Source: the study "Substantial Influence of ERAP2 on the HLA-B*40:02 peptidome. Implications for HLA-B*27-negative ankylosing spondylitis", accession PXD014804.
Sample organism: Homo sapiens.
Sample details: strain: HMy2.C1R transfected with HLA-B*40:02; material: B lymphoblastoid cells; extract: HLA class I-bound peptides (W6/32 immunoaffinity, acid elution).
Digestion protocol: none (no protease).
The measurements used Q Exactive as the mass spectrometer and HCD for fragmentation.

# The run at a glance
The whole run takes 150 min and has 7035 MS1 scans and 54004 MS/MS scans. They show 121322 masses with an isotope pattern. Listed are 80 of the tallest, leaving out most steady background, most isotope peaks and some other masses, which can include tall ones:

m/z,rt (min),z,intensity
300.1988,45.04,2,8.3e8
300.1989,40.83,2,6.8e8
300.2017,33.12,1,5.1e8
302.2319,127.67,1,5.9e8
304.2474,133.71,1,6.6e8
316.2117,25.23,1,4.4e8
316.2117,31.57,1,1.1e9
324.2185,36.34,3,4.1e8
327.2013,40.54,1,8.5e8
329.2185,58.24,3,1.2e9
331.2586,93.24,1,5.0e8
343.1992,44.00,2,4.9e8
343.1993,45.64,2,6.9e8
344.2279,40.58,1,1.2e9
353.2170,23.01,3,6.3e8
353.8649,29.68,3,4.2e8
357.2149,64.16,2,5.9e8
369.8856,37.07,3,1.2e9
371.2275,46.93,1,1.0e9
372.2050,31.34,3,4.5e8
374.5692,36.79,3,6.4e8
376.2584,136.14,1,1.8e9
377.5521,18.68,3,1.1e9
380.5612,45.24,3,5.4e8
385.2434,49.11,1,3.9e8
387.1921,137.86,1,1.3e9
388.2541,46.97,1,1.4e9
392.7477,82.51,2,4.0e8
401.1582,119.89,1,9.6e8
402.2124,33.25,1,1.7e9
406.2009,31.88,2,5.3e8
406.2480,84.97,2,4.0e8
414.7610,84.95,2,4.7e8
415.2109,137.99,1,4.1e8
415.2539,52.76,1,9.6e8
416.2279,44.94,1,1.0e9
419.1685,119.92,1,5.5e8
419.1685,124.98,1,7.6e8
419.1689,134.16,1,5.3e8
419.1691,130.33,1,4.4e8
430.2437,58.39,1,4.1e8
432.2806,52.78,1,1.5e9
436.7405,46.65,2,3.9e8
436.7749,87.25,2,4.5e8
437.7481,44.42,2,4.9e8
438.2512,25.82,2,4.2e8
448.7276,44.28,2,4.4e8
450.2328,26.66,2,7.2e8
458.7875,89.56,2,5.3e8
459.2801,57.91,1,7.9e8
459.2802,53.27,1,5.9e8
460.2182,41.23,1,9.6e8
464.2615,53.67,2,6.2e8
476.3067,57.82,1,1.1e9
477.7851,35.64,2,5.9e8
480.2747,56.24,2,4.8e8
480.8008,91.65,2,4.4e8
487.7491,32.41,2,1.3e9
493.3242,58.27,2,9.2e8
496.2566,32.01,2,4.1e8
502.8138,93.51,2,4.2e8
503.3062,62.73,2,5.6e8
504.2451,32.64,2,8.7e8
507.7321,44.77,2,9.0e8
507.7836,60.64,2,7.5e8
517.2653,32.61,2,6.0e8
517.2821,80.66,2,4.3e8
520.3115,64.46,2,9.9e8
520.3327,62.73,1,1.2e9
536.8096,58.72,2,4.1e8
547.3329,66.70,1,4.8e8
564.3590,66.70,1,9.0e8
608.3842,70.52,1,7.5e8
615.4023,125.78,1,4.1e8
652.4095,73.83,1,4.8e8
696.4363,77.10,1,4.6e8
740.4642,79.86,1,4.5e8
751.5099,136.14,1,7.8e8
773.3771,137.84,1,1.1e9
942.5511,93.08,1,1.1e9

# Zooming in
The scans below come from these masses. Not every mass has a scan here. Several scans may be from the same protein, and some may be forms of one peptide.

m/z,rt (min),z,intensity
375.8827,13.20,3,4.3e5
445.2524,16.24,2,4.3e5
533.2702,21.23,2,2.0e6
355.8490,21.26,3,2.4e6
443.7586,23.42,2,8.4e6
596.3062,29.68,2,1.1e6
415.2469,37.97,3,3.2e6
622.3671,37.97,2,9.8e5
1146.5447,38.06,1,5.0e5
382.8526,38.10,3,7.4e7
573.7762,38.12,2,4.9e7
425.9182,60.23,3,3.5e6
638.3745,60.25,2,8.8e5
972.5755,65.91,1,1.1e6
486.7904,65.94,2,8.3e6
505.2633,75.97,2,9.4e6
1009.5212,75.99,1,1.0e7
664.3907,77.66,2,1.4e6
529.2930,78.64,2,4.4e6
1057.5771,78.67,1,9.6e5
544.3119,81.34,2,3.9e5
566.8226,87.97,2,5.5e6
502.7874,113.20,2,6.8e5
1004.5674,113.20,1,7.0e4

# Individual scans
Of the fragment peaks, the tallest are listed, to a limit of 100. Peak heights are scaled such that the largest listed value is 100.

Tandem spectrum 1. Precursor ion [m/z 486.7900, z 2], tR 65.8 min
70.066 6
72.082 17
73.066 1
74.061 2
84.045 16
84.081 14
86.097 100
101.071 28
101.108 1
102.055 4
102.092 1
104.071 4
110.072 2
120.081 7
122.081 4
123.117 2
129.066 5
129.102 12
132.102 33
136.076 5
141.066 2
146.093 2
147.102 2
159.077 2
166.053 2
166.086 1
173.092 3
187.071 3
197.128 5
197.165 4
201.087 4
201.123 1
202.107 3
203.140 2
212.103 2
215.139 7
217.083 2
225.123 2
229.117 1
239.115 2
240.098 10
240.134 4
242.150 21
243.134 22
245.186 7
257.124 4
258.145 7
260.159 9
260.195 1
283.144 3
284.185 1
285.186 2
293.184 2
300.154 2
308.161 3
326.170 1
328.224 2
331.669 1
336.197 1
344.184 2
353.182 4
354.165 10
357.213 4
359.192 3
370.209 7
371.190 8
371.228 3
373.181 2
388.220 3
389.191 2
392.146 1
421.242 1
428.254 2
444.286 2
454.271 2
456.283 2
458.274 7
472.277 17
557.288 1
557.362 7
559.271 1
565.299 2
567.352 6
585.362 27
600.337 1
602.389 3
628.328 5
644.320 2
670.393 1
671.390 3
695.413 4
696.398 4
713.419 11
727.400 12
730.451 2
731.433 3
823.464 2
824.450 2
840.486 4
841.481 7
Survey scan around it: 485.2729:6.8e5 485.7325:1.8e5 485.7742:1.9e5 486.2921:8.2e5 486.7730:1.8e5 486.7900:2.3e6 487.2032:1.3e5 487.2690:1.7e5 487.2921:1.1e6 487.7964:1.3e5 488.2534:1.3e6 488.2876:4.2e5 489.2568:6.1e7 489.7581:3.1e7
Best hit: KETLIQQL
ID confidence: 99%
Source protein: Kinesin-like protein KIF20B (KIF20B, Q96Q89)
What each peak is: 74.061 (Imm-T), 84.045 (Imm-E-H2O), 84.081 (Imm-K-NH3), 86.097 (Imm-L/I), 101.071 (Imm-Q), 101.108 (a1), 102.055 (Imm-E), 132.102 (y1), 197.128 (int TL-H2O), 215.139 (int TL), 240.134 (b2-H2O), 242.150 (y2-H2O), 243.134 (y2-NH3), 257.124 (int QQ), 258.145 (b2), 260.159 (y2), 293.184 (b5²⁺), 326.170 (int ETL-H2O), 328.224 (int TLI), 344.184 (int ETL), 357.213 (b6²⁺), 359.192 (b3), 370.209 (y3-H2O), 371.190 (y3-NH3), 388.220 (y3), 421.242 (b7²⁺), 454.271 (b4-H2O), 456.283 (int TLIQ), 472.277 (b4), 557.362 (a5), 567.352 (b5-H2O), 585.362 (b5), 695.413 (b6-H2O), 696.398 (b6-NH3), 713.419 (b6), 823.464 (b7-H2O), 824.450 (b7-NH3), 841.481 (b7)

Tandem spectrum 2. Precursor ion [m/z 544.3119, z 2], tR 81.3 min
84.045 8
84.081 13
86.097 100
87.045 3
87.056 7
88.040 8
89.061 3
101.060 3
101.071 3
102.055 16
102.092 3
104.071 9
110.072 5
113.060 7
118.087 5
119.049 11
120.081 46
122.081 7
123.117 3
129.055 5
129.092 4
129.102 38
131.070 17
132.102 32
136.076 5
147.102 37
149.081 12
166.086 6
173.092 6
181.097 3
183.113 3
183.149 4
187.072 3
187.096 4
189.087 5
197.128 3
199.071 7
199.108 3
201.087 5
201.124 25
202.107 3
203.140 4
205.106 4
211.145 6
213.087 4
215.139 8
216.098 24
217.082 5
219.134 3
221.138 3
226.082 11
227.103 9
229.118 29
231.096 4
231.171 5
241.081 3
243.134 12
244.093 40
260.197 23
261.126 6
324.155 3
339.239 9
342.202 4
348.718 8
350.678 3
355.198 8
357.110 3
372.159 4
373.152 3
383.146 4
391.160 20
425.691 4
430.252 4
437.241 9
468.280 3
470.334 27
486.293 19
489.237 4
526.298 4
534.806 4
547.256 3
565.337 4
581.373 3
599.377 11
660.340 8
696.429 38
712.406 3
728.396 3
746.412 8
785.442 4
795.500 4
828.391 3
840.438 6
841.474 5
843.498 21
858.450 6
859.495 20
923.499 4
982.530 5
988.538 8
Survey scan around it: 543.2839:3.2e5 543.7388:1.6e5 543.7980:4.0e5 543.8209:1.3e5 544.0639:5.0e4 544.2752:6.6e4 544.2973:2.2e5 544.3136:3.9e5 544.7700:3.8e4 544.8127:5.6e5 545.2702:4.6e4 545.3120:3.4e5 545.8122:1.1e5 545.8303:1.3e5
Best hit: VELM(+15.99)LPEKL
ID confidence: 90%
Source protein: Mitochondrial pyruvate carrier 2 (MPC2, O95563)
What each peak is: 84.045 (Imm-E-H2O), 84.081 (Imm-K-NH3), 86.097 (Imm-L/I), 102.055 (Imm-E), 132.102 (y1), 201.124 (a2), 229.118 (b2), 260.197 (y2), 342.202 (b3), 355.198 (int PEK), 430.252 (y7²⁺), 468.280 (y4-H2O), 486.293 (y4), 489.237 (b4), 599.377 (y5), 728.396 (y6-H2O), 746.412 (y6), 795.500 (y7-CH4SO), 859.495 (y7), 988.538 (y8)
Probable second peptide in the scan: NEFPEPIKL (2+, m/z 543.80): 244.093 (b2), 391.160 (b3), 470.334 (y4), 696.429 (y6), 843.498 (y7)

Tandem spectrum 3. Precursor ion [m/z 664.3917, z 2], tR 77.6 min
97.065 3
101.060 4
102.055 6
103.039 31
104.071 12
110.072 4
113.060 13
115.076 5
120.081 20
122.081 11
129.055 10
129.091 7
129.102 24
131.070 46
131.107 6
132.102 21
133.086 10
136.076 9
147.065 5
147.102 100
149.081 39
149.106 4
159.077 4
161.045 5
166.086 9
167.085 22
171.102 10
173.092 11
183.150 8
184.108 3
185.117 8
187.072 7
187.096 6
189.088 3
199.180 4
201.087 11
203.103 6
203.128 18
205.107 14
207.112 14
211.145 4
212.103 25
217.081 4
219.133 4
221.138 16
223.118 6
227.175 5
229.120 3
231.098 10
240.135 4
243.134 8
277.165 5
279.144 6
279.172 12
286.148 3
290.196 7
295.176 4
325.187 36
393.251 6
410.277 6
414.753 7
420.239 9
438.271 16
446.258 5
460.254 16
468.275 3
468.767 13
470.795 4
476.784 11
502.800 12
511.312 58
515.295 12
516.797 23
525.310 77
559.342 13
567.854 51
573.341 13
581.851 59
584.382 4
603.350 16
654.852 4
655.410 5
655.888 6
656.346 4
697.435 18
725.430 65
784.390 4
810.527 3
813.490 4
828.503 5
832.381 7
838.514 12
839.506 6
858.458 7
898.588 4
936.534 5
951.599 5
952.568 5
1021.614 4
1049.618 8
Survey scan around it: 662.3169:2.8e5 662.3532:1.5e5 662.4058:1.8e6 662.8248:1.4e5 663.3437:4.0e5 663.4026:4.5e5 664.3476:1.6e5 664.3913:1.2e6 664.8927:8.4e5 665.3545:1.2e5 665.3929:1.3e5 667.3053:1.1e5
Best hit: RETKPIPNLIF
ID confidence: 99%
Source protein: Fanconi anemia group I protein (FANCI, Q9NVI1)
What each peak is: 102.055 (Imm-E), 120.081 (Imm-F), 166.086 (y1), 279.172 (y2), 286.148 (b2), 325.187 (int IPN), 438.271 (int IPNL), 460.254 (b8-NH3²⁺), 468.767 (b8²⁺), 515.295 (b4), 516.797 (b9-NH3²⁺), 525.310 (b9²⁺), 573.341 (b10-NH3²⁺), 581.851 (b10²⁺), 603.350 (y5), 697.435 (a6), 725.430 (b6), 813.490 (y7), 936.534 (b8), 1021.614 (a9), 1049.618 (b9)

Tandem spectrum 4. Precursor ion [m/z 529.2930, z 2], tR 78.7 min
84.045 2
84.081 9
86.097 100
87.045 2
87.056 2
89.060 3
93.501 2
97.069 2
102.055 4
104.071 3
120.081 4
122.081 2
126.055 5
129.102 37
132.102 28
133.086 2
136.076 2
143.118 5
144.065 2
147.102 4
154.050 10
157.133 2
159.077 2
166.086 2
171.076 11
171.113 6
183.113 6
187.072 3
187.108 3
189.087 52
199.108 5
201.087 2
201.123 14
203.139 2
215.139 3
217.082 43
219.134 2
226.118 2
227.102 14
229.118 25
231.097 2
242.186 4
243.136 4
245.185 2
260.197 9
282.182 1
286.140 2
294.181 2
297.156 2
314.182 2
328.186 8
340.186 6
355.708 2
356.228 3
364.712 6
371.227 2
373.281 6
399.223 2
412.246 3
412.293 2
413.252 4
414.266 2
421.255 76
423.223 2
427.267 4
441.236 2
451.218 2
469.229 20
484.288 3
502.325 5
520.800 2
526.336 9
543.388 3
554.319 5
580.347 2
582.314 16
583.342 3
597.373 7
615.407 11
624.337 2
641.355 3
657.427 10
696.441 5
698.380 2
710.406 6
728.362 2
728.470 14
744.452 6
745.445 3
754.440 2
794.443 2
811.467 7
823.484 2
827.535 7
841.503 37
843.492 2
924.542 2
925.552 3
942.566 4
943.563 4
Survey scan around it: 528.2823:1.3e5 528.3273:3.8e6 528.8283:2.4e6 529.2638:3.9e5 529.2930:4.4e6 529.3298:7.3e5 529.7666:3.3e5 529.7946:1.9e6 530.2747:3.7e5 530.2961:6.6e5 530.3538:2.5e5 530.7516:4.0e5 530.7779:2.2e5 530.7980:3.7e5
Best hit: SEPEIEIKL
ID confidence: 99%
Source protein: DNA (cytosine-5)-methyltransferase 1 (DNMT1, P26358)
What each peak is: 84.045 (Imm-E-H2O), 84.081 (Imm-K-NH3), 86.097 (Imm-L/I), 102.055 (Imm-E), 132.102 (y1), 189.087 (a2), 199.108 (int EP-CO), 215.139 (int EI-CO), 217.082 (b2), 227.102 (int EP), 242.186 (y2-H2O), 243.136 (int EI), 260.197 (y2), 286.140 (a3), 340.186 (int PEI), 371.227 (int EIK), 373.281 (y3), 412.246 (y7-H2O²⁺), 421.255 (y7²⁺), 469.229 (int EPEI), 502.325 (y4), 582.314 (int PEIEI), 615.407 (y5), 710.406 (int PEIEIK), 744.452 (y6), 841.503 (y7)
Probable second peptide in the scan: LDVANKIGII (2+, m/z 528.33): 229.118 (b2), 245.185 (y2), 328.186 (b3), 399.223 (b4), 543.388 (y5), 657.427 (y6), 728.470 (y7), 754.440 (b7), 811.467 (b8), 827.535 (y8), 942.566 (y9)

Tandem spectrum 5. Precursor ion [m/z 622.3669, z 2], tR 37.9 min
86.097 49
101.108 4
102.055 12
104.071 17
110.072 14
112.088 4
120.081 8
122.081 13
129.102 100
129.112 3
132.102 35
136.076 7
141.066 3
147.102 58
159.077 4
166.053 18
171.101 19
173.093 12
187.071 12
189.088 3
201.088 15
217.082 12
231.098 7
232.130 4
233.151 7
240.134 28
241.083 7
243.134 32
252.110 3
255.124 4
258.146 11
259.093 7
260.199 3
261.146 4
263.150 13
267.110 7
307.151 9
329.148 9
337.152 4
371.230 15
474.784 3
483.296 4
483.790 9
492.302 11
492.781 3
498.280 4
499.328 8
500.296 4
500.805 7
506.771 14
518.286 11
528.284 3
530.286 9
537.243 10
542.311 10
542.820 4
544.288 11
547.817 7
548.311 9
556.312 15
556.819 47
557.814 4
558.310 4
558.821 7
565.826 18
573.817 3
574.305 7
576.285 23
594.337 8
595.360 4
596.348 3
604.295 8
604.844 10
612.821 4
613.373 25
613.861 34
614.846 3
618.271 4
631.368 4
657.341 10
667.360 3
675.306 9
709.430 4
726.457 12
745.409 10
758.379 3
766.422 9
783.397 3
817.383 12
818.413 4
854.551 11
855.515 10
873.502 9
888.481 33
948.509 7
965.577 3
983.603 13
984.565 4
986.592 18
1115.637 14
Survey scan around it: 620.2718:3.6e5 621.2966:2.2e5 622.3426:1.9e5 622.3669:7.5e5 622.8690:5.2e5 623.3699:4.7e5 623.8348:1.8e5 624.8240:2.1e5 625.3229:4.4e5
Best hit: KEIKNIKEEL
ID confidence: 99%
Source protein: TATA element modulatory factor (TMF1, P82094)
What each peak is: 86.097 (Imm-L/I), 101.108 (a1), 102.055 (Imm-E), 132.102 (y1), 240.134 (b2-H2O), 243.134 (y2-H2O), 258.146 (b2), 261.146 (y2), 371.230 (b3), 483.296 (b8-H2O²⁺), 483.790 (b8-NH3²⁺), 492.302 (b8²⁺), 499.328 (b4), 518.286 (y4), 547.817 (b9-H2O²⁺), 548.311 (b9-NH3²⁺), 556.819 (b9²⁺), 558.310 (y9²⁺), 595.360 (b5-H2O), 596.348 (b5-NH3), 613.373 (b5), 613.861 (parent-NH3²⁺), 631.368 (y5), 709.430 (b6-NH3), 726.457 (b6), 745.409 (y6), 854.551 (b7), 855.515 (y7-H2O), 873.502 (y7), 965.577 (b8-H2O), 983.603 (b8), 986.592 (y8), 1115.637 (y9)

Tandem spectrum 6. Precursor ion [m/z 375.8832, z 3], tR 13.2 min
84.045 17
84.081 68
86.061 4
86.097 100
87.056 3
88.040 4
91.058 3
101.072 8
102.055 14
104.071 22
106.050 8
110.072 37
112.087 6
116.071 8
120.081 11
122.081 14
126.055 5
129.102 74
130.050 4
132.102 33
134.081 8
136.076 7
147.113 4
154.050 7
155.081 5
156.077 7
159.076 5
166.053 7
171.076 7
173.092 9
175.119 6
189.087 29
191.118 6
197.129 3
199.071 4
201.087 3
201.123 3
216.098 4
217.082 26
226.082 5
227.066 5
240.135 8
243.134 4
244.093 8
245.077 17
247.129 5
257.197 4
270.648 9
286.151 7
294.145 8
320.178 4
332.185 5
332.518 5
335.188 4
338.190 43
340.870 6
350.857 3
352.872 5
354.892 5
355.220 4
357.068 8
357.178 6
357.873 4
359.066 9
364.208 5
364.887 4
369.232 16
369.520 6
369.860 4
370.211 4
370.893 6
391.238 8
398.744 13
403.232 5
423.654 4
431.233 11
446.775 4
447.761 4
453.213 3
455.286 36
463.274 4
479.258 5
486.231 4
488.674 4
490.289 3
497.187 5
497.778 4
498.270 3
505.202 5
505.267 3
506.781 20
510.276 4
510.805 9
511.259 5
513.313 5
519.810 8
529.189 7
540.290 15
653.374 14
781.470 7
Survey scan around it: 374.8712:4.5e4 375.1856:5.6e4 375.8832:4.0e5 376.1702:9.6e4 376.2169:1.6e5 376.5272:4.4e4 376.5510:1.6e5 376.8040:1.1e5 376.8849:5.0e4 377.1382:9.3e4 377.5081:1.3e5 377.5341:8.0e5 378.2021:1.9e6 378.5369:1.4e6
Best hit: SEKKIHRDI
ID confidence: 99%
Source protein: Serine/threonine-protein kinase 26 (STK26, Q9P289) (or a close relative)
What each peak is: 84.045 (Imm-E-H2O), 84.081 (Imm-K-NH3), 86.097 (Imm-L/I), 88.040 (Imm-D), 102.055 (Imm-E), 110.072 (Imm-H), 112.087 (Imm-R-NH3), 132.102 (y1), 173.092 (b3²⁺), 189.087 (a2), 199.071 (b2-H2O), 217.082 (b2), 247.129 (y2), 270.648 (y4²⁺), 370.211 (parent-NH3³⁺), 391.238 (y6²⁺), 403.232 (y3), 446.775 (y7-NH3²⁺), 455.286 (y7²⁺), 497.778 (b8²⁺), 510.805 (y8-H2O²⁺), 519.810 (y8²⁺), 540.290 (y4), 653.374 (y5), 781.470 (y6)

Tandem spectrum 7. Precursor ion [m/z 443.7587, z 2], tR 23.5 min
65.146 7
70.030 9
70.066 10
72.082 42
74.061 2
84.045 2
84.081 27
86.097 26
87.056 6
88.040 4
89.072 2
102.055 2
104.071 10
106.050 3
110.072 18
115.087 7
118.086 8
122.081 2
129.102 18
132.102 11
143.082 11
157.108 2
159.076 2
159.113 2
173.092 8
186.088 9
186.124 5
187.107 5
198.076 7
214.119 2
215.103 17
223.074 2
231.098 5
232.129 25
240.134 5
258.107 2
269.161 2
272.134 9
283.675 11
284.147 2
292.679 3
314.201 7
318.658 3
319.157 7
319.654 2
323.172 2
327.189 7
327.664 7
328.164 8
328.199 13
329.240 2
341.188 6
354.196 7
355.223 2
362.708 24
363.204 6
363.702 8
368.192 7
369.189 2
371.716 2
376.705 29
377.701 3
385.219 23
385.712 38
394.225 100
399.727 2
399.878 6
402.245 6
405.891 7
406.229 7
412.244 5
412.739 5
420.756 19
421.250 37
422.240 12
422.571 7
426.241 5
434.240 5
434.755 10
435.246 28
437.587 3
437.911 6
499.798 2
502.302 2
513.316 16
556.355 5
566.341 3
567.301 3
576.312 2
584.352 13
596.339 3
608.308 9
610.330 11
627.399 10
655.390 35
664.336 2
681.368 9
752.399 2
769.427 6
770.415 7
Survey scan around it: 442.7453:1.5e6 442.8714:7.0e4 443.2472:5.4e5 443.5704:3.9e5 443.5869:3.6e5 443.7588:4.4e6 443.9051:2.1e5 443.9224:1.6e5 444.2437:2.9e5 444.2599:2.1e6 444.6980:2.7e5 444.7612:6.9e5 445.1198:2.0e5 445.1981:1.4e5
Best hit: RDIKAANV
ID confidence: 99%
Source protein: Serine/threonine-protein kinase 26 (STK26, Q9P289) (or a close relative)
What each peak is: 72.082 (Imm-V), 84.081 (Imm-K-NH3), 86.097 (Imm-L/I), 87.056 (Imm-N), 88.040 (Imm-D), 118.086 (y1), 214.119 (y2-H2O), 215.103 (y2-NH3), 232.129 (y2), 272.134 (b2), 283.675 (b5-H2O²⁺), 292.679 (b5²⁺), 328.199 (b6²⁺), 368.192 (b3-NH3), 376.705 (b7-NH3²⁺), 385.219 (b3), 434.755 (parent-H2O²⁺), 435.246 (parent-NH3²⁺), 502.302 (y5), 513.316 (b4), 556.355 (a5), 566.341 (b5-H2O), 584.352 (b5), 627.399 (a6), 655.390 (b6), 752.399 (b7-NH3), 769.427 (b7)

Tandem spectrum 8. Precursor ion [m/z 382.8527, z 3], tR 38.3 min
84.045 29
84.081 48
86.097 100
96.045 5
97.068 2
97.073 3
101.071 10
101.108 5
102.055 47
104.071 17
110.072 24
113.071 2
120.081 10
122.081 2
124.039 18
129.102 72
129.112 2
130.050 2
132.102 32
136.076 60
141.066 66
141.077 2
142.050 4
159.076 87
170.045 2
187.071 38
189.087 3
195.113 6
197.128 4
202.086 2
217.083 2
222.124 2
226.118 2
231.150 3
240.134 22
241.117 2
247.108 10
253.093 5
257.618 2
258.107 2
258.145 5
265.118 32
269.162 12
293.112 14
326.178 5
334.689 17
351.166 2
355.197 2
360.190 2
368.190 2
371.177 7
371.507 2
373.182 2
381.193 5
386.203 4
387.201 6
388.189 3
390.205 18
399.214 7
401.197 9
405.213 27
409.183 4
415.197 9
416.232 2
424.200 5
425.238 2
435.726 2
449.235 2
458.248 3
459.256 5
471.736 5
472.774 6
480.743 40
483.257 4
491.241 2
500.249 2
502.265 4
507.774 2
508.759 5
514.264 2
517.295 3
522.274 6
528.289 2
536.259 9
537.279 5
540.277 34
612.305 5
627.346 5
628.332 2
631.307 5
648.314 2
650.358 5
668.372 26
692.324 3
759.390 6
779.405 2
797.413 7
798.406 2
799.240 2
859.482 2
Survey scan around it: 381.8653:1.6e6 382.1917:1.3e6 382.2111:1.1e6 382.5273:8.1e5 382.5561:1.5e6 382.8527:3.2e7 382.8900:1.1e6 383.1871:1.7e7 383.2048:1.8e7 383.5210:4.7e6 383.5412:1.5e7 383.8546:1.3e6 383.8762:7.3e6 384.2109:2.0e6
Best hit: GEYEKGVDHL
ID confidence: 99%
Source protein: Mitochondrial import receptor subunit TOM20 homolog (TOMM20, Q15388)
What each peak is: 84.045 (Imm-E-H2O), 84.081 (Imm-K-NH3), 86.097 (Imm-L/I), 101.108 (Imm-K), 102.055 (Imm-E), 110.072 (Imm-H), 132.102 (y1), 136.076 (Imm-Y), 159.076 (a2), 187.071 (b2), 253.093 (int DH), 265.118 (int EY-CO), 269.162 (y2), 293.112 (int EY), 326.178 (y6-NH3²⁺), 334.689 (y6²⁺), 373.182 (b7-H2O²⁺), 390.205 (y7-H2O²⁺), 399.214 (y7²⁺), 409.183 (int GVDH), 471.736 (y8-H2O²⁺), 480.743 (y8²⁺), 483.257 (y4), 536.259 (y9-H2O²⁺), 540.277 (y5), 650.358 (y6-H2O), 668.372 (y6), 779.405 (y7-H2O), 797.413 (y7)
Probable second peptide in the scan: KEFPEKQEL (3+, m/z 383.20): 258.145 (b2), 405.213 (b3), 502.265 (b4), 517.295 (y4), 631.307 (b5)

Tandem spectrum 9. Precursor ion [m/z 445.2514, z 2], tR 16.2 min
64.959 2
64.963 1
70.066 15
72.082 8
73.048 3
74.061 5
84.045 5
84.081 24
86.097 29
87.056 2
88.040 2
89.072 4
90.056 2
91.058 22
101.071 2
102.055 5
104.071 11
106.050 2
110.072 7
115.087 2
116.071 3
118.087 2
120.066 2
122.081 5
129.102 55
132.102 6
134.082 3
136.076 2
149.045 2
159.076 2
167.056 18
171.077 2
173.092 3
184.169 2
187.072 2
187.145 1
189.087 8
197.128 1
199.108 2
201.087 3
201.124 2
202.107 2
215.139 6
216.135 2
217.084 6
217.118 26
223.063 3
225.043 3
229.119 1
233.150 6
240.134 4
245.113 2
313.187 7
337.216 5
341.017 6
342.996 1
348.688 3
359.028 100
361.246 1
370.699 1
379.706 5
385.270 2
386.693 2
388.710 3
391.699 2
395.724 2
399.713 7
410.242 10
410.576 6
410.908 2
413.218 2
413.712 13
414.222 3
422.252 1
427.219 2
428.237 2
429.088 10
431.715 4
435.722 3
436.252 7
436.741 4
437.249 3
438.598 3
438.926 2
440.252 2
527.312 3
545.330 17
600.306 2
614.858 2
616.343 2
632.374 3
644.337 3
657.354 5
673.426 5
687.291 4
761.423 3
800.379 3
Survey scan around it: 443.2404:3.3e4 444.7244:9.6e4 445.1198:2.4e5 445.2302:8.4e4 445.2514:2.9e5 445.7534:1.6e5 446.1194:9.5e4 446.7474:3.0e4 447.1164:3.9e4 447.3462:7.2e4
Best hit: SEKPSKTL
ID confidence: 99%
Source protein: Zinc finger RNA-binding protein (ZFR, Q96KR1)
What each peak is: 70.066 (Imm-P), 74.061 (Imm-T), 84.045 (Imm-E-H2O), 84.081 (Imm-K-NH3), 86.097 (Imm-L/I), 102.055 (Imm-E), 132.102 (y1), 189.087 (a2), 215.139 (y2-H2O), 217.084 (b2), 233.150 (y2), 313.187 (int KPS), 337.216 (y6²⁺), 361.246 (y3), 370.699 (b7-H2O²⁺), 379.706 (b7²⁺), 436.252 (parent-H2O²⁺), 436.741 (parent-NH3²⁺), 545.330 (y5), 657.354 (b6), 673.426 (y6)

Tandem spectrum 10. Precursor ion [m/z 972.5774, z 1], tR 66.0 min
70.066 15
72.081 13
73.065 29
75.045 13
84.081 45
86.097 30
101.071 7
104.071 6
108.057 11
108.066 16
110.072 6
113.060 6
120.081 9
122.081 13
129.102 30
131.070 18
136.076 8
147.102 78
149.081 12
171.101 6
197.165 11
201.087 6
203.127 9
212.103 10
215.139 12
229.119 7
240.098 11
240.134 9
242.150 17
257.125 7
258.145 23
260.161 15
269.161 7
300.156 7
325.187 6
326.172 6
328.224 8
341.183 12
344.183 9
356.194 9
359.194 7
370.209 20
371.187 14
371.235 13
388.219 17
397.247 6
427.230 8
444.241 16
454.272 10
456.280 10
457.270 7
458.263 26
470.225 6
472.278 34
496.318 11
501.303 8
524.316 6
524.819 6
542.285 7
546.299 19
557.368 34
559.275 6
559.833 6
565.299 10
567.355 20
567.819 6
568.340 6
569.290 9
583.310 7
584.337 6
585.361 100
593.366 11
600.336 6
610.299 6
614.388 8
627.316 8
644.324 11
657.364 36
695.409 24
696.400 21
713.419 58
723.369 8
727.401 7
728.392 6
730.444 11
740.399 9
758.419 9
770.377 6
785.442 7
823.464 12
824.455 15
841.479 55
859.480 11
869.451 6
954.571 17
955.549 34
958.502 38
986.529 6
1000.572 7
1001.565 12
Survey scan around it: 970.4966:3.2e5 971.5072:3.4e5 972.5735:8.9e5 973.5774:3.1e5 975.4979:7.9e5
The same neutral mass as scan 1, in a different charge state and at about the same time. Recurring here: that scan's b2, b3, b4, b5, b6, b7, y2 and y3.
Best hit: KETLIQQL
ID confidence: 99%
Source protein: Kinesin-like protein KIF20B (KIF20B, Q96Q89)
What each peak is: 84.081 (Imm-K-NH3), 86.097 (Imm-L/I), 101.071 (Imm-Q), 242.150 (y2-H2O), 258.145 (b2), 260.161 (y2), 326.172 (int ETL-H2O), 328.224 (int TLI), 344.183 (int ETL), 359.194 (b3), 370.209 (y3-H2O), 388.219 (y3), 456.280 (int TLIQ), 457.270 (int ETLI), 472.278 (b4), 501.303 (y4), 557.368 (a5), 567.355 (b5-H2O), 568.340 (b5-NH3), 585.361 (b5), 614.388 (y5), 695.409 (b6-H2O), 696.400 (b6-NH3), 713.419 (b6), 823.464 (b7-H2O), 824.455 (b7-NH3), 841.479 (b7), 954.571 (parent-H2O), 955.549 (parent-NH3)

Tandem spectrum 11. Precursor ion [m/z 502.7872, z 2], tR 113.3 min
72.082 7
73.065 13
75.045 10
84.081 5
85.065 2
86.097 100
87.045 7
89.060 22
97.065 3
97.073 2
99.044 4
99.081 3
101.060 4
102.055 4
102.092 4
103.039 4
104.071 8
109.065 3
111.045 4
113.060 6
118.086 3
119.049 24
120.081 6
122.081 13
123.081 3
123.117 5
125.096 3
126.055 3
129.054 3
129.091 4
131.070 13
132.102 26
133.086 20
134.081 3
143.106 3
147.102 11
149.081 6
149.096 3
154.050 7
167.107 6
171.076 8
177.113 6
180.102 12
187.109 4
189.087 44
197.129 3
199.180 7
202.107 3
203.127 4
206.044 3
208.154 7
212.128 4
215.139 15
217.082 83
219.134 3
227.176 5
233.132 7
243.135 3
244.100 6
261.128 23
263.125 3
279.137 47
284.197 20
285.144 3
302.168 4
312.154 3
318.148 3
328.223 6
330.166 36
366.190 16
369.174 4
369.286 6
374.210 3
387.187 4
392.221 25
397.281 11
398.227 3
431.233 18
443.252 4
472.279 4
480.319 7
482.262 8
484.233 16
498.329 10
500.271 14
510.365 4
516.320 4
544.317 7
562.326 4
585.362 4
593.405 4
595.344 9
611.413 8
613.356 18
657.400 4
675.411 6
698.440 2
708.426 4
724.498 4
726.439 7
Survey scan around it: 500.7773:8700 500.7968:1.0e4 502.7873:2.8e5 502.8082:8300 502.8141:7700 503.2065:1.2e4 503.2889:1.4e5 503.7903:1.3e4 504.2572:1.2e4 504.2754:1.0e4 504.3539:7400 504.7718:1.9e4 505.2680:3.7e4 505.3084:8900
Best hit: SEIIGLLM(+15.99)L
ID confidence: 99%
Source protein: Fanconi anemia group I protein (FANCI, Q9NVI1)
What each peak is: 86.097 (Imm-L/I), 102.055 (Imm-E), 132.102 (y1), 189.087 (a2), 199.180 (int II-CO), 215.139 (y2-CH4SO), 217.082 (b2), 227.176 (int II), 243.135 (int EI), 261.128 (y2-H2O), 279.137 (y2), 284.197 (int IIG), 302.168 (a3), 312.154 (b3-H2O), 328.223 (y3-CH4SO), 330.166 (b3), 374.210 (y3-H2O), 392.221 (y3), 397.281 (int IIGL), 431.233 (int GLLM(+15.99)), 443.252 (b4), 472.279 (a5), 482.262 (b5-H2O), 498.329 (y5-CH4SO), 500.271 (b5), 562.326 (y5), 585.362 (a6), 595.344 (b6-H2O), 611.413 (y6-CH4SO), 613.356 (b6), 675.411 (y6), 698.440 (a7), 708.426 (b7-H2O), 724.498 (y7-CH4SO), 726.439 (b7)

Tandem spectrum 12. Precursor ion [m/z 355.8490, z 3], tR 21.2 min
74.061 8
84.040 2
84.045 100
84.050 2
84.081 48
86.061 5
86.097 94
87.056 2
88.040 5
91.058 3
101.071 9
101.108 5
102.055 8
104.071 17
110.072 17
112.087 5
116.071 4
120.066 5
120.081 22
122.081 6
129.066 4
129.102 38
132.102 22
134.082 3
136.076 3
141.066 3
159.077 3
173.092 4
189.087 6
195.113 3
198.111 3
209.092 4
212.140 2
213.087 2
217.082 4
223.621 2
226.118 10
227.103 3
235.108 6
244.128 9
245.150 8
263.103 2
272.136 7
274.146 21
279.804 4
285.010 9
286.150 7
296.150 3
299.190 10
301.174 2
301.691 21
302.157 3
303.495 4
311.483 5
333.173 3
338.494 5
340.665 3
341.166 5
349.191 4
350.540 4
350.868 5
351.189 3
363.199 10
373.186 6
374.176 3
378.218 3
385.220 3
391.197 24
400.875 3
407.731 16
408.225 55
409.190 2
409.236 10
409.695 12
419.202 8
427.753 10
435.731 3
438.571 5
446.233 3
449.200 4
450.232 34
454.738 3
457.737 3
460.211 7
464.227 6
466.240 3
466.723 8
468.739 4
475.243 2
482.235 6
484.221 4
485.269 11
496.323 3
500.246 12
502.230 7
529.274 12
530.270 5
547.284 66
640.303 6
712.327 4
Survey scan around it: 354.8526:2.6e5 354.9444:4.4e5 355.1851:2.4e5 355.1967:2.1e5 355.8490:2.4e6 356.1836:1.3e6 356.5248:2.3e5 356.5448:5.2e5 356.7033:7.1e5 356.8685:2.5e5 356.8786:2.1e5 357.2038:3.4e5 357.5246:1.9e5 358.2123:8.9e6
Best hit: KDFQPSRST
ID confidence: 99%
Source protein: Coatomer subunit beta' (COPB2, P35606)
What each peak is: 74.061 (Imm-T), 84.045 (Imm-Q-NH3), 84.081 (Imm-K-NH3), 88.040 (Imm-D), 101.071 (Imm-Q), 101.108 (a1), 102.055 (y1-H2O), 112.087 (Imm-R-NH3), 120.066 (y1), 120.081 (Imm-F), 189.087 (y2-H2O), 226.118 (b2-H2O), 227.103 (b2-NH3), 244.128 (b2), 274.146 (y5²⁺), 363.199 (y3), 373.186 (b3-H2O), 374.176 (b3-NH3), 391.197 (b3), 450.232 (y4), 502.230 (b4-NH3), 529.274 (y5-H2O), 547.284 (y5)

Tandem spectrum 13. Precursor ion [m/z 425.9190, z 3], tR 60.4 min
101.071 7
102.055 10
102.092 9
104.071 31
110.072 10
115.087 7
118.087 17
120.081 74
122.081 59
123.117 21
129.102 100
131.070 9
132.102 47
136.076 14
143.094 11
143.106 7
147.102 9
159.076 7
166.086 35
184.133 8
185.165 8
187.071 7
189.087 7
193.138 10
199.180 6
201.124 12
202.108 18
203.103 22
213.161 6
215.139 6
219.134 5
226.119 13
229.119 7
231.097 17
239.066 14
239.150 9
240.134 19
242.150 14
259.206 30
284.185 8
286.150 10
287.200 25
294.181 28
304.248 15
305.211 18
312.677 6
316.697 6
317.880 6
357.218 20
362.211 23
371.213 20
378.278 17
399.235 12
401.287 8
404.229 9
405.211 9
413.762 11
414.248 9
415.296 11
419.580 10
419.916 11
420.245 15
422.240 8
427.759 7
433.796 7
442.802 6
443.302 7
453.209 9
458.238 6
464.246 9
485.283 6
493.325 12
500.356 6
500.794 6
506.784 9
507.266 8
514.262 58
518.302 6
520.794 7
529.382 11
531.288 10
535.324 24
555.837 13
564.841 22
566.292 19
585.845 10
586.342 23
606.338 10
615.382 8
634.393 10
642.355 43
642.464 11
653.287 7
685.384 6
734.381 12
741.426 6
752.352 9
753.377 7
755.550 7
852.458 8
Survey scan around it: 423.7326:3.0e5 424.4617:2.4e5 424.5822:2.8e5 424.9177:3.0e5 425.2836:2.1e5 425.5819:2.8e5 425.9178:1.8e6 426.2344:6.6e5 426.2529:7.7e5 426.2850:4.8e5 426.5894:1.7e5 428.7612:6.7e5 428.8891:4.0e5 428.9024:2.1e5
Best hit: RELDKVLQKF
ID confidence: 99%
Source protein: E3 ubiquitin-protein transferase RMND5B (RMND5B, Q96G75)
What each peak is: 101.071 (Imm-Q), 102.055 (Imm-E), 120.081 (Imm-F), 166.086 (y1), 286.150 (b2), 294.181 (y2), 312.677 (b5-H2O²⁺), 362.211 (b6-H2O²⁺), 371.213 (b6²⁺), 399.235 (b3), 404.229 (y3-H2O), 405.211 (y3-NH3), 419.916 (parent-H2O³⁺), 420.245 (parent-NH3³⁺), 422.240 (y3), 427.759 (b7²⁺), 514.262 (b4), 518.302 (y4-NH3), 535.324 (y4), 555.837 (b9²⁺), 634.393 (y5), 642.355 (b5), 741.426 (b6)
Probable second peptide in the scan: REKVFDVIIR (3+, m/z 425.59): 401.287 (y3), 414.248 (b3), 500.356 (y4), 615.382 (y5)

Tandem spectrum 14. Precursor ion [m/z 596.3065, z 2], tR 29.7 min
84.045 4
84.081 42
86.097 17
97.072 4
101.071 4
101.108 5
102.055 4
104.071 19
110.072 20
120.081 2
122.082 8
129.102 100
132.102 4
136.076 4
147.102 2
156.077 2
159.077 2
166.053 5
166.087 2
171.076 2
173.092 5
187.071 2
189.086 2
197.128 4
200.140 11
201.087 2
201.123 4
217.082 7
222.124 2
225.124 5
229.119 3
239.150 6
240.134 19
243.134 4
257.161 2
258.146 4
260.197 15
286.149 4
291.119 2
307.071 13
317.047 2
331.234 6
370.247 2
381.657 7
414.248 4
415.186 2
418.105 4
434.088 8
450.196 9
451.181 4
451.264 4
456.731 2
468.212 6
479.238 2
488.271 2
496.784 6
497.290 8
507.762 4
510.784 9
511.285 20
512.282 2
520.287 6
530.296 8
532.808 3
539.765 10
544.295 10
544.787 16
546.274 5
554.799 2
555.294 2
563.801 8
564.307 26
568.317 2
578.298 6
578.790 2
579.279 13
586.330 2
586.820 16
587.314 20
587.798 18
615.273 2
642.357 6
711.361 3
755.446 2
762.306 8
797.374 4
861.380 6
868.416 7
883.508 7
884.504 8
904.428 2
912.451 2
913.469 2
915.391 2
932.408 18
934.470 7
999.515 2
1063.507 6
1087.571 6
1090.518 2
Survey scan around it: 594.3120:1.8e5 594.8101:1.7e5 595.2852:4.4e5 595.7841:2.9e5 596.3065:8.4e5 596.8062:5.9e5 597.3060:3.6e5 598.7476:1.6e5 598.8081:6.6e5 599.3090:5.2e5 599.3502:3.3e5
Best hit: KENENM(+15.99)VAKL
ID confidence: 99%
Source protein: TATA element modulatory factor (TMF1, P82094)
What each peak is: 84.045 (Imm-E-H2O), 84.081 (Imm-K-NH3), 86.097 (Imm-L/I), 101.108 (a1), 102.055 (Imm-E), 132.102 (y1), 240.134 (b2-H2O), 258.146 (b2), 260.197 (y2), 331.234 (y3), 381.657 (b6²⁺), 564.307 (parent-CH4SO²⁺), 587.798 (parent-NH3²⁺), 615.273 (b5), 762.306 (b6), 797.374 (b7-CH4SO), 861.380 (b7), 868.416 (b8-CH4SO), 915.391 (b8-NH3), 932.408 (b8), 934.470 (y8), 999.515 (y9-CH4SO), 1063.507 (y9)

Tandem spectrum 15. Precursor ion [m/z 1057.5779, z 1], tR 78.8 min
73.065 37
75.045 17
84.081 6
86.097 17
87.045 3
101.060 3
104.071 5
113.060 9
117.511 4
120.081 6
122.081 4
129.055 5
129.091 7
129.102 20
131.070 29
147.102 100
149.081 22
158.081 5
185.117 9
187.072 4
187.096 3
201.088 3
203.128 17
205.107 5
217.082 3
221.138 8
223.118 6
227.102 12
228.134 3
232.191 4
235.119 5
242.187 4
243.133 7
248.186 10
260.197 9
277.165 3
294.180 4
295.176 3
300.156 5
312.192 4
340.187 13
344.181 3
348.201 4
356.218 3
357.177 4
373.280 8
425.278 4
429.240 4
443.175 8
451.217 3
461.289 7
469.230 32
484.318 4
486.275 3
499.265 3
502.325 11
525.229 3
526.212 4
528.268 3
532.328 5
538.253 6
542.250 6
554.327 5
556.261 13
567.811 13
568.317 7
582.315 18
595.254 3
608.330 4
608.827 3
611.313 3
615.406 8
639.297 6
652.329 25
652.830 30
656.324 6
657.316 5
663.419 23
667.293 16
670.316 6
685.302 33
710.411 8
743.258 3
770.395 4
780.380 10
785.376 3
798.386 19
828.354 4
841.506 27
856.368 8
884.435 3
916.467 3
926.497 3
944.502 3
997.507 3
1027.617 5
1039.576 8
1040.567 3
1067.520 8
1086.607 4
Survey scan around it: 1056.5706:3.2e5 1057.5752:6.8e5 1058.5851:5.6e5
Same neutral mass as scan 4, in a different charge state and at about the same time. Recurring here: that scan's b2, y2, y3, y4, y5 and y7.
Best hit: SEPEIEIKL
ID confidence: 99%
Source protein: DNA (cytosine-5)-methyltransferase 1 (DNMT1, P26358)
What each peak is: 84.081 (Imm-K-NH3), 86.097 (Imm-L/I), 217.082 (b2), 242.187 (y2-H2O), 260.197 (y2), 340.187 (int PEI), 356.218 (int IEI), 373.280 (y3), 443.175 (b4), 469.230 (int EPEI), 502.325 (y4), 528.268 (a5), 538.253 (b5-H2O), 556.261 (b5), 582.315 (int PEIEI), 615.406 (y5), 667.293 (b6-H2O), 685.302 (b6), 710.411 (int PEIEIK), 770.395 (a7), 780.380 (b7-H2O), 798.386 (b7), 841.506 (y7)

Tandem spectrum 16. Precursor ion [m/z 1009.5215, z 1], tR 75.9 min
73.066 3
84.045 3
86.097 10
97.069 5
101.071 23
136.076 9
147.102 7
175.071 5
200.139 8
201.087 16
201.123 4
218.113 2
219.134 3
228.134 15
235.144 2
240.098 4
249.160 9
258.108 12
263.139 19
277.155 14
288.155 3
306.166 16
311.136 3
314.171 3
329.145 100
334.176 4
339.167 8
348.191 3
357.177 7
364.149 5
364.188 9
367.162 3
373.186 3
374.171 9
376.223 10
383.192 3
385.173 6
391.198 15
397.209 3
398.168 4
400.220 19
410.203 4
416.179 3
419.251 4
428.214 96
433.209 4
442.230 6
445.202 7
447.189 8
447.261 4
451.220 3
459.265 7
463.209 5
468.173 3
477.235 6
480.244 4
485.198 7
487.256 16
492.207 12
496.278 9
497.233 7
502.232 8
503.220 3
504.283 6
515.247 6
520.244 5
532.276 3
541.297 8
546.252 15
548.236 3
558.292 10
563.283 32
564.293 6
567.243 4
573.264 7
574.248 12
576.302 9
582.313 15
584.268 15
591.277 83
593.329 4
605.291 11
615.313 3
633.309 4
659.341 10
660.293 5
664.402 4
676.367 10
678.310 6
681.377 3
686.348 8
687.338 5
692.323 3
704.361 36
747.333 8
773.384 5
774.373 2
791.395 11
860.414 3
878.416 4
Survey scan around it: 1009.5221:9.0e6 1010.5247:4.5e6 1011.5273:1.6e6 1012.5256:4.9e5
Best hit: AEQVYISSL
ID confidence: 99%
Source protein: 26S proteasome non-ATPase regulatory subunit 14 (PSMD14, O00487)
What each peak is: 84.045 (Imm-E-H2O), 86.097 (Imm-L/I), 101.071 (Imm-Q), 136.076 (Imm-Y), 175.071 (int SS), 200.139 (int QV-CO), 201.087 (b2), 201.123 (y2-H2O), 219.134 (y2), 228.134 (int QV), 235.144 (int VY-CO), 240.098 (int EQ-H2O), 249.160 (int YI-CO), 258.108 (int EQ), 263.139 (int VY), 277.155 (int YI), 288.155 (y3-H2O), 306.166 (y3), 329.145 (b3), 339.167 (int EQV-H2O), 357.177 (int EQV), 364.188 (int YIS), 376.223 (int VYI), 391.198 (int QVY), 400.220 (a4), 410.203 (b4-H2O), 419.251 (y4), 428.214 (b4), 451.220 (int YISS), 504.283 (int QVYI), 520.244 (int EQVY), 563.283 (a5), 573.264 (b5-H2O), 574.248 (b5-NH3), 582.313 (y5), 591.277 (b5), 676.367 (a6), 681.377 (y6), 686.348 (b6-H2O), 687.338 (b6-NH3), 704.361 (b6), 773.384 (b7-H2O), 774.373 (b7-NH3), 791.395 (b7), 860.414 (b8-H2O)

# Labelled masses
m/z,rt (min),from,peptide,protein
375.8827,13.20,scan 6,SEKKIHRDI,STK26 (or a close relative)
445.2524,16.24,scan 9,SEKPSKTL,ZFR
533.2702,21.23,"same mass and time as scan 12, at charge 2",KDFQPSRST,COPB2
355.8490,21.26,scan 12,KDFQPSRST,COPB2
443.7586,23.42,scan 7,RDIKAANV,STK26 (or a close relative)
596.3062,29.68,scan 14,KENENM(+15.99)VAKL,TMF1
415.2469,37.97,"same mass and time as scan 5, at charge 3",KEIKNIKEEL,TMF1
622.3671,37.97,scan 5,KEIKNIKEEL,TMF1
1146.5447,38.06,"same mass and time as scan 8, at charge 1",GEYEKGVDHL,TOMM20
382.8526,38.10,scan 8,GEYEKGVDHL,TOMM20
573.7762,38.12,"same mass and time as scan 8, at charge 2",GEYEKGVDHL,TOMM20
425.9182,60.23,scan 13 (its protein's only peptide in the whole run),RELDKVLQKF,RMND5B (rests on one peptide)
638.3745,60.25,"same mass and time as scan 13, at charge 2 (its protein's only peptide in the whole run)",RELDKVLQKF,RMND5B (rests on one peptide)
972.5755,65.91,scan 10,KETLIQQL,KIF20B
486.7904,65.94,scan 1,KETLIQQL,KIF20B
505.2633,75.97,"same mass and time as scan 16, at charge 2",AEQVYISSL,PSMD14
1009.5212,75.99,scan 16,AEQVYISSL,PSMD14
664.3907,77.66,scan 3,RETKPIPNLIF,FANCI
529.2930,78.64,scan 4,SEPEIEIKL,DNMT1
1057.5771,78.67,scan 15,SEPEIEIKL,DNMT1
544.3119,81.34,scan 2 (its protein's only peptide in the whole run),VELM(+15.99)LPEKL,MPC2 (rests on one peptide)
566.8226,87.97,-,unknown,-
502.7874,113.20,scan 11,SEIIGLLM(+15.99)L,FANCI
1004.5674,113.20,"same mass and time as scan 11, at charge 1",SEIIGLLM(+15.99)L,FANCI

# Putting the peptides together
- Scans 3 and 11: 2 peptides of Fanconi anemia group I protein (FANCI, Q9NVI1). These scans cover residues 87-95 and 1245-1255 of its 1328 residues.
- Scans 5 and 14: 2 peptides of TATA element modulatory factor (TMF1, P82094). These scans cover residues 526-535 and 584-593 of its 1093 residues.
- Scans 6 and 7: 2 peptides of Serine/threonine-protein kinase 26 (STK26, Q9P289). These scans cover residues 137-150 of its 416 residues. Each could also come from a close relative.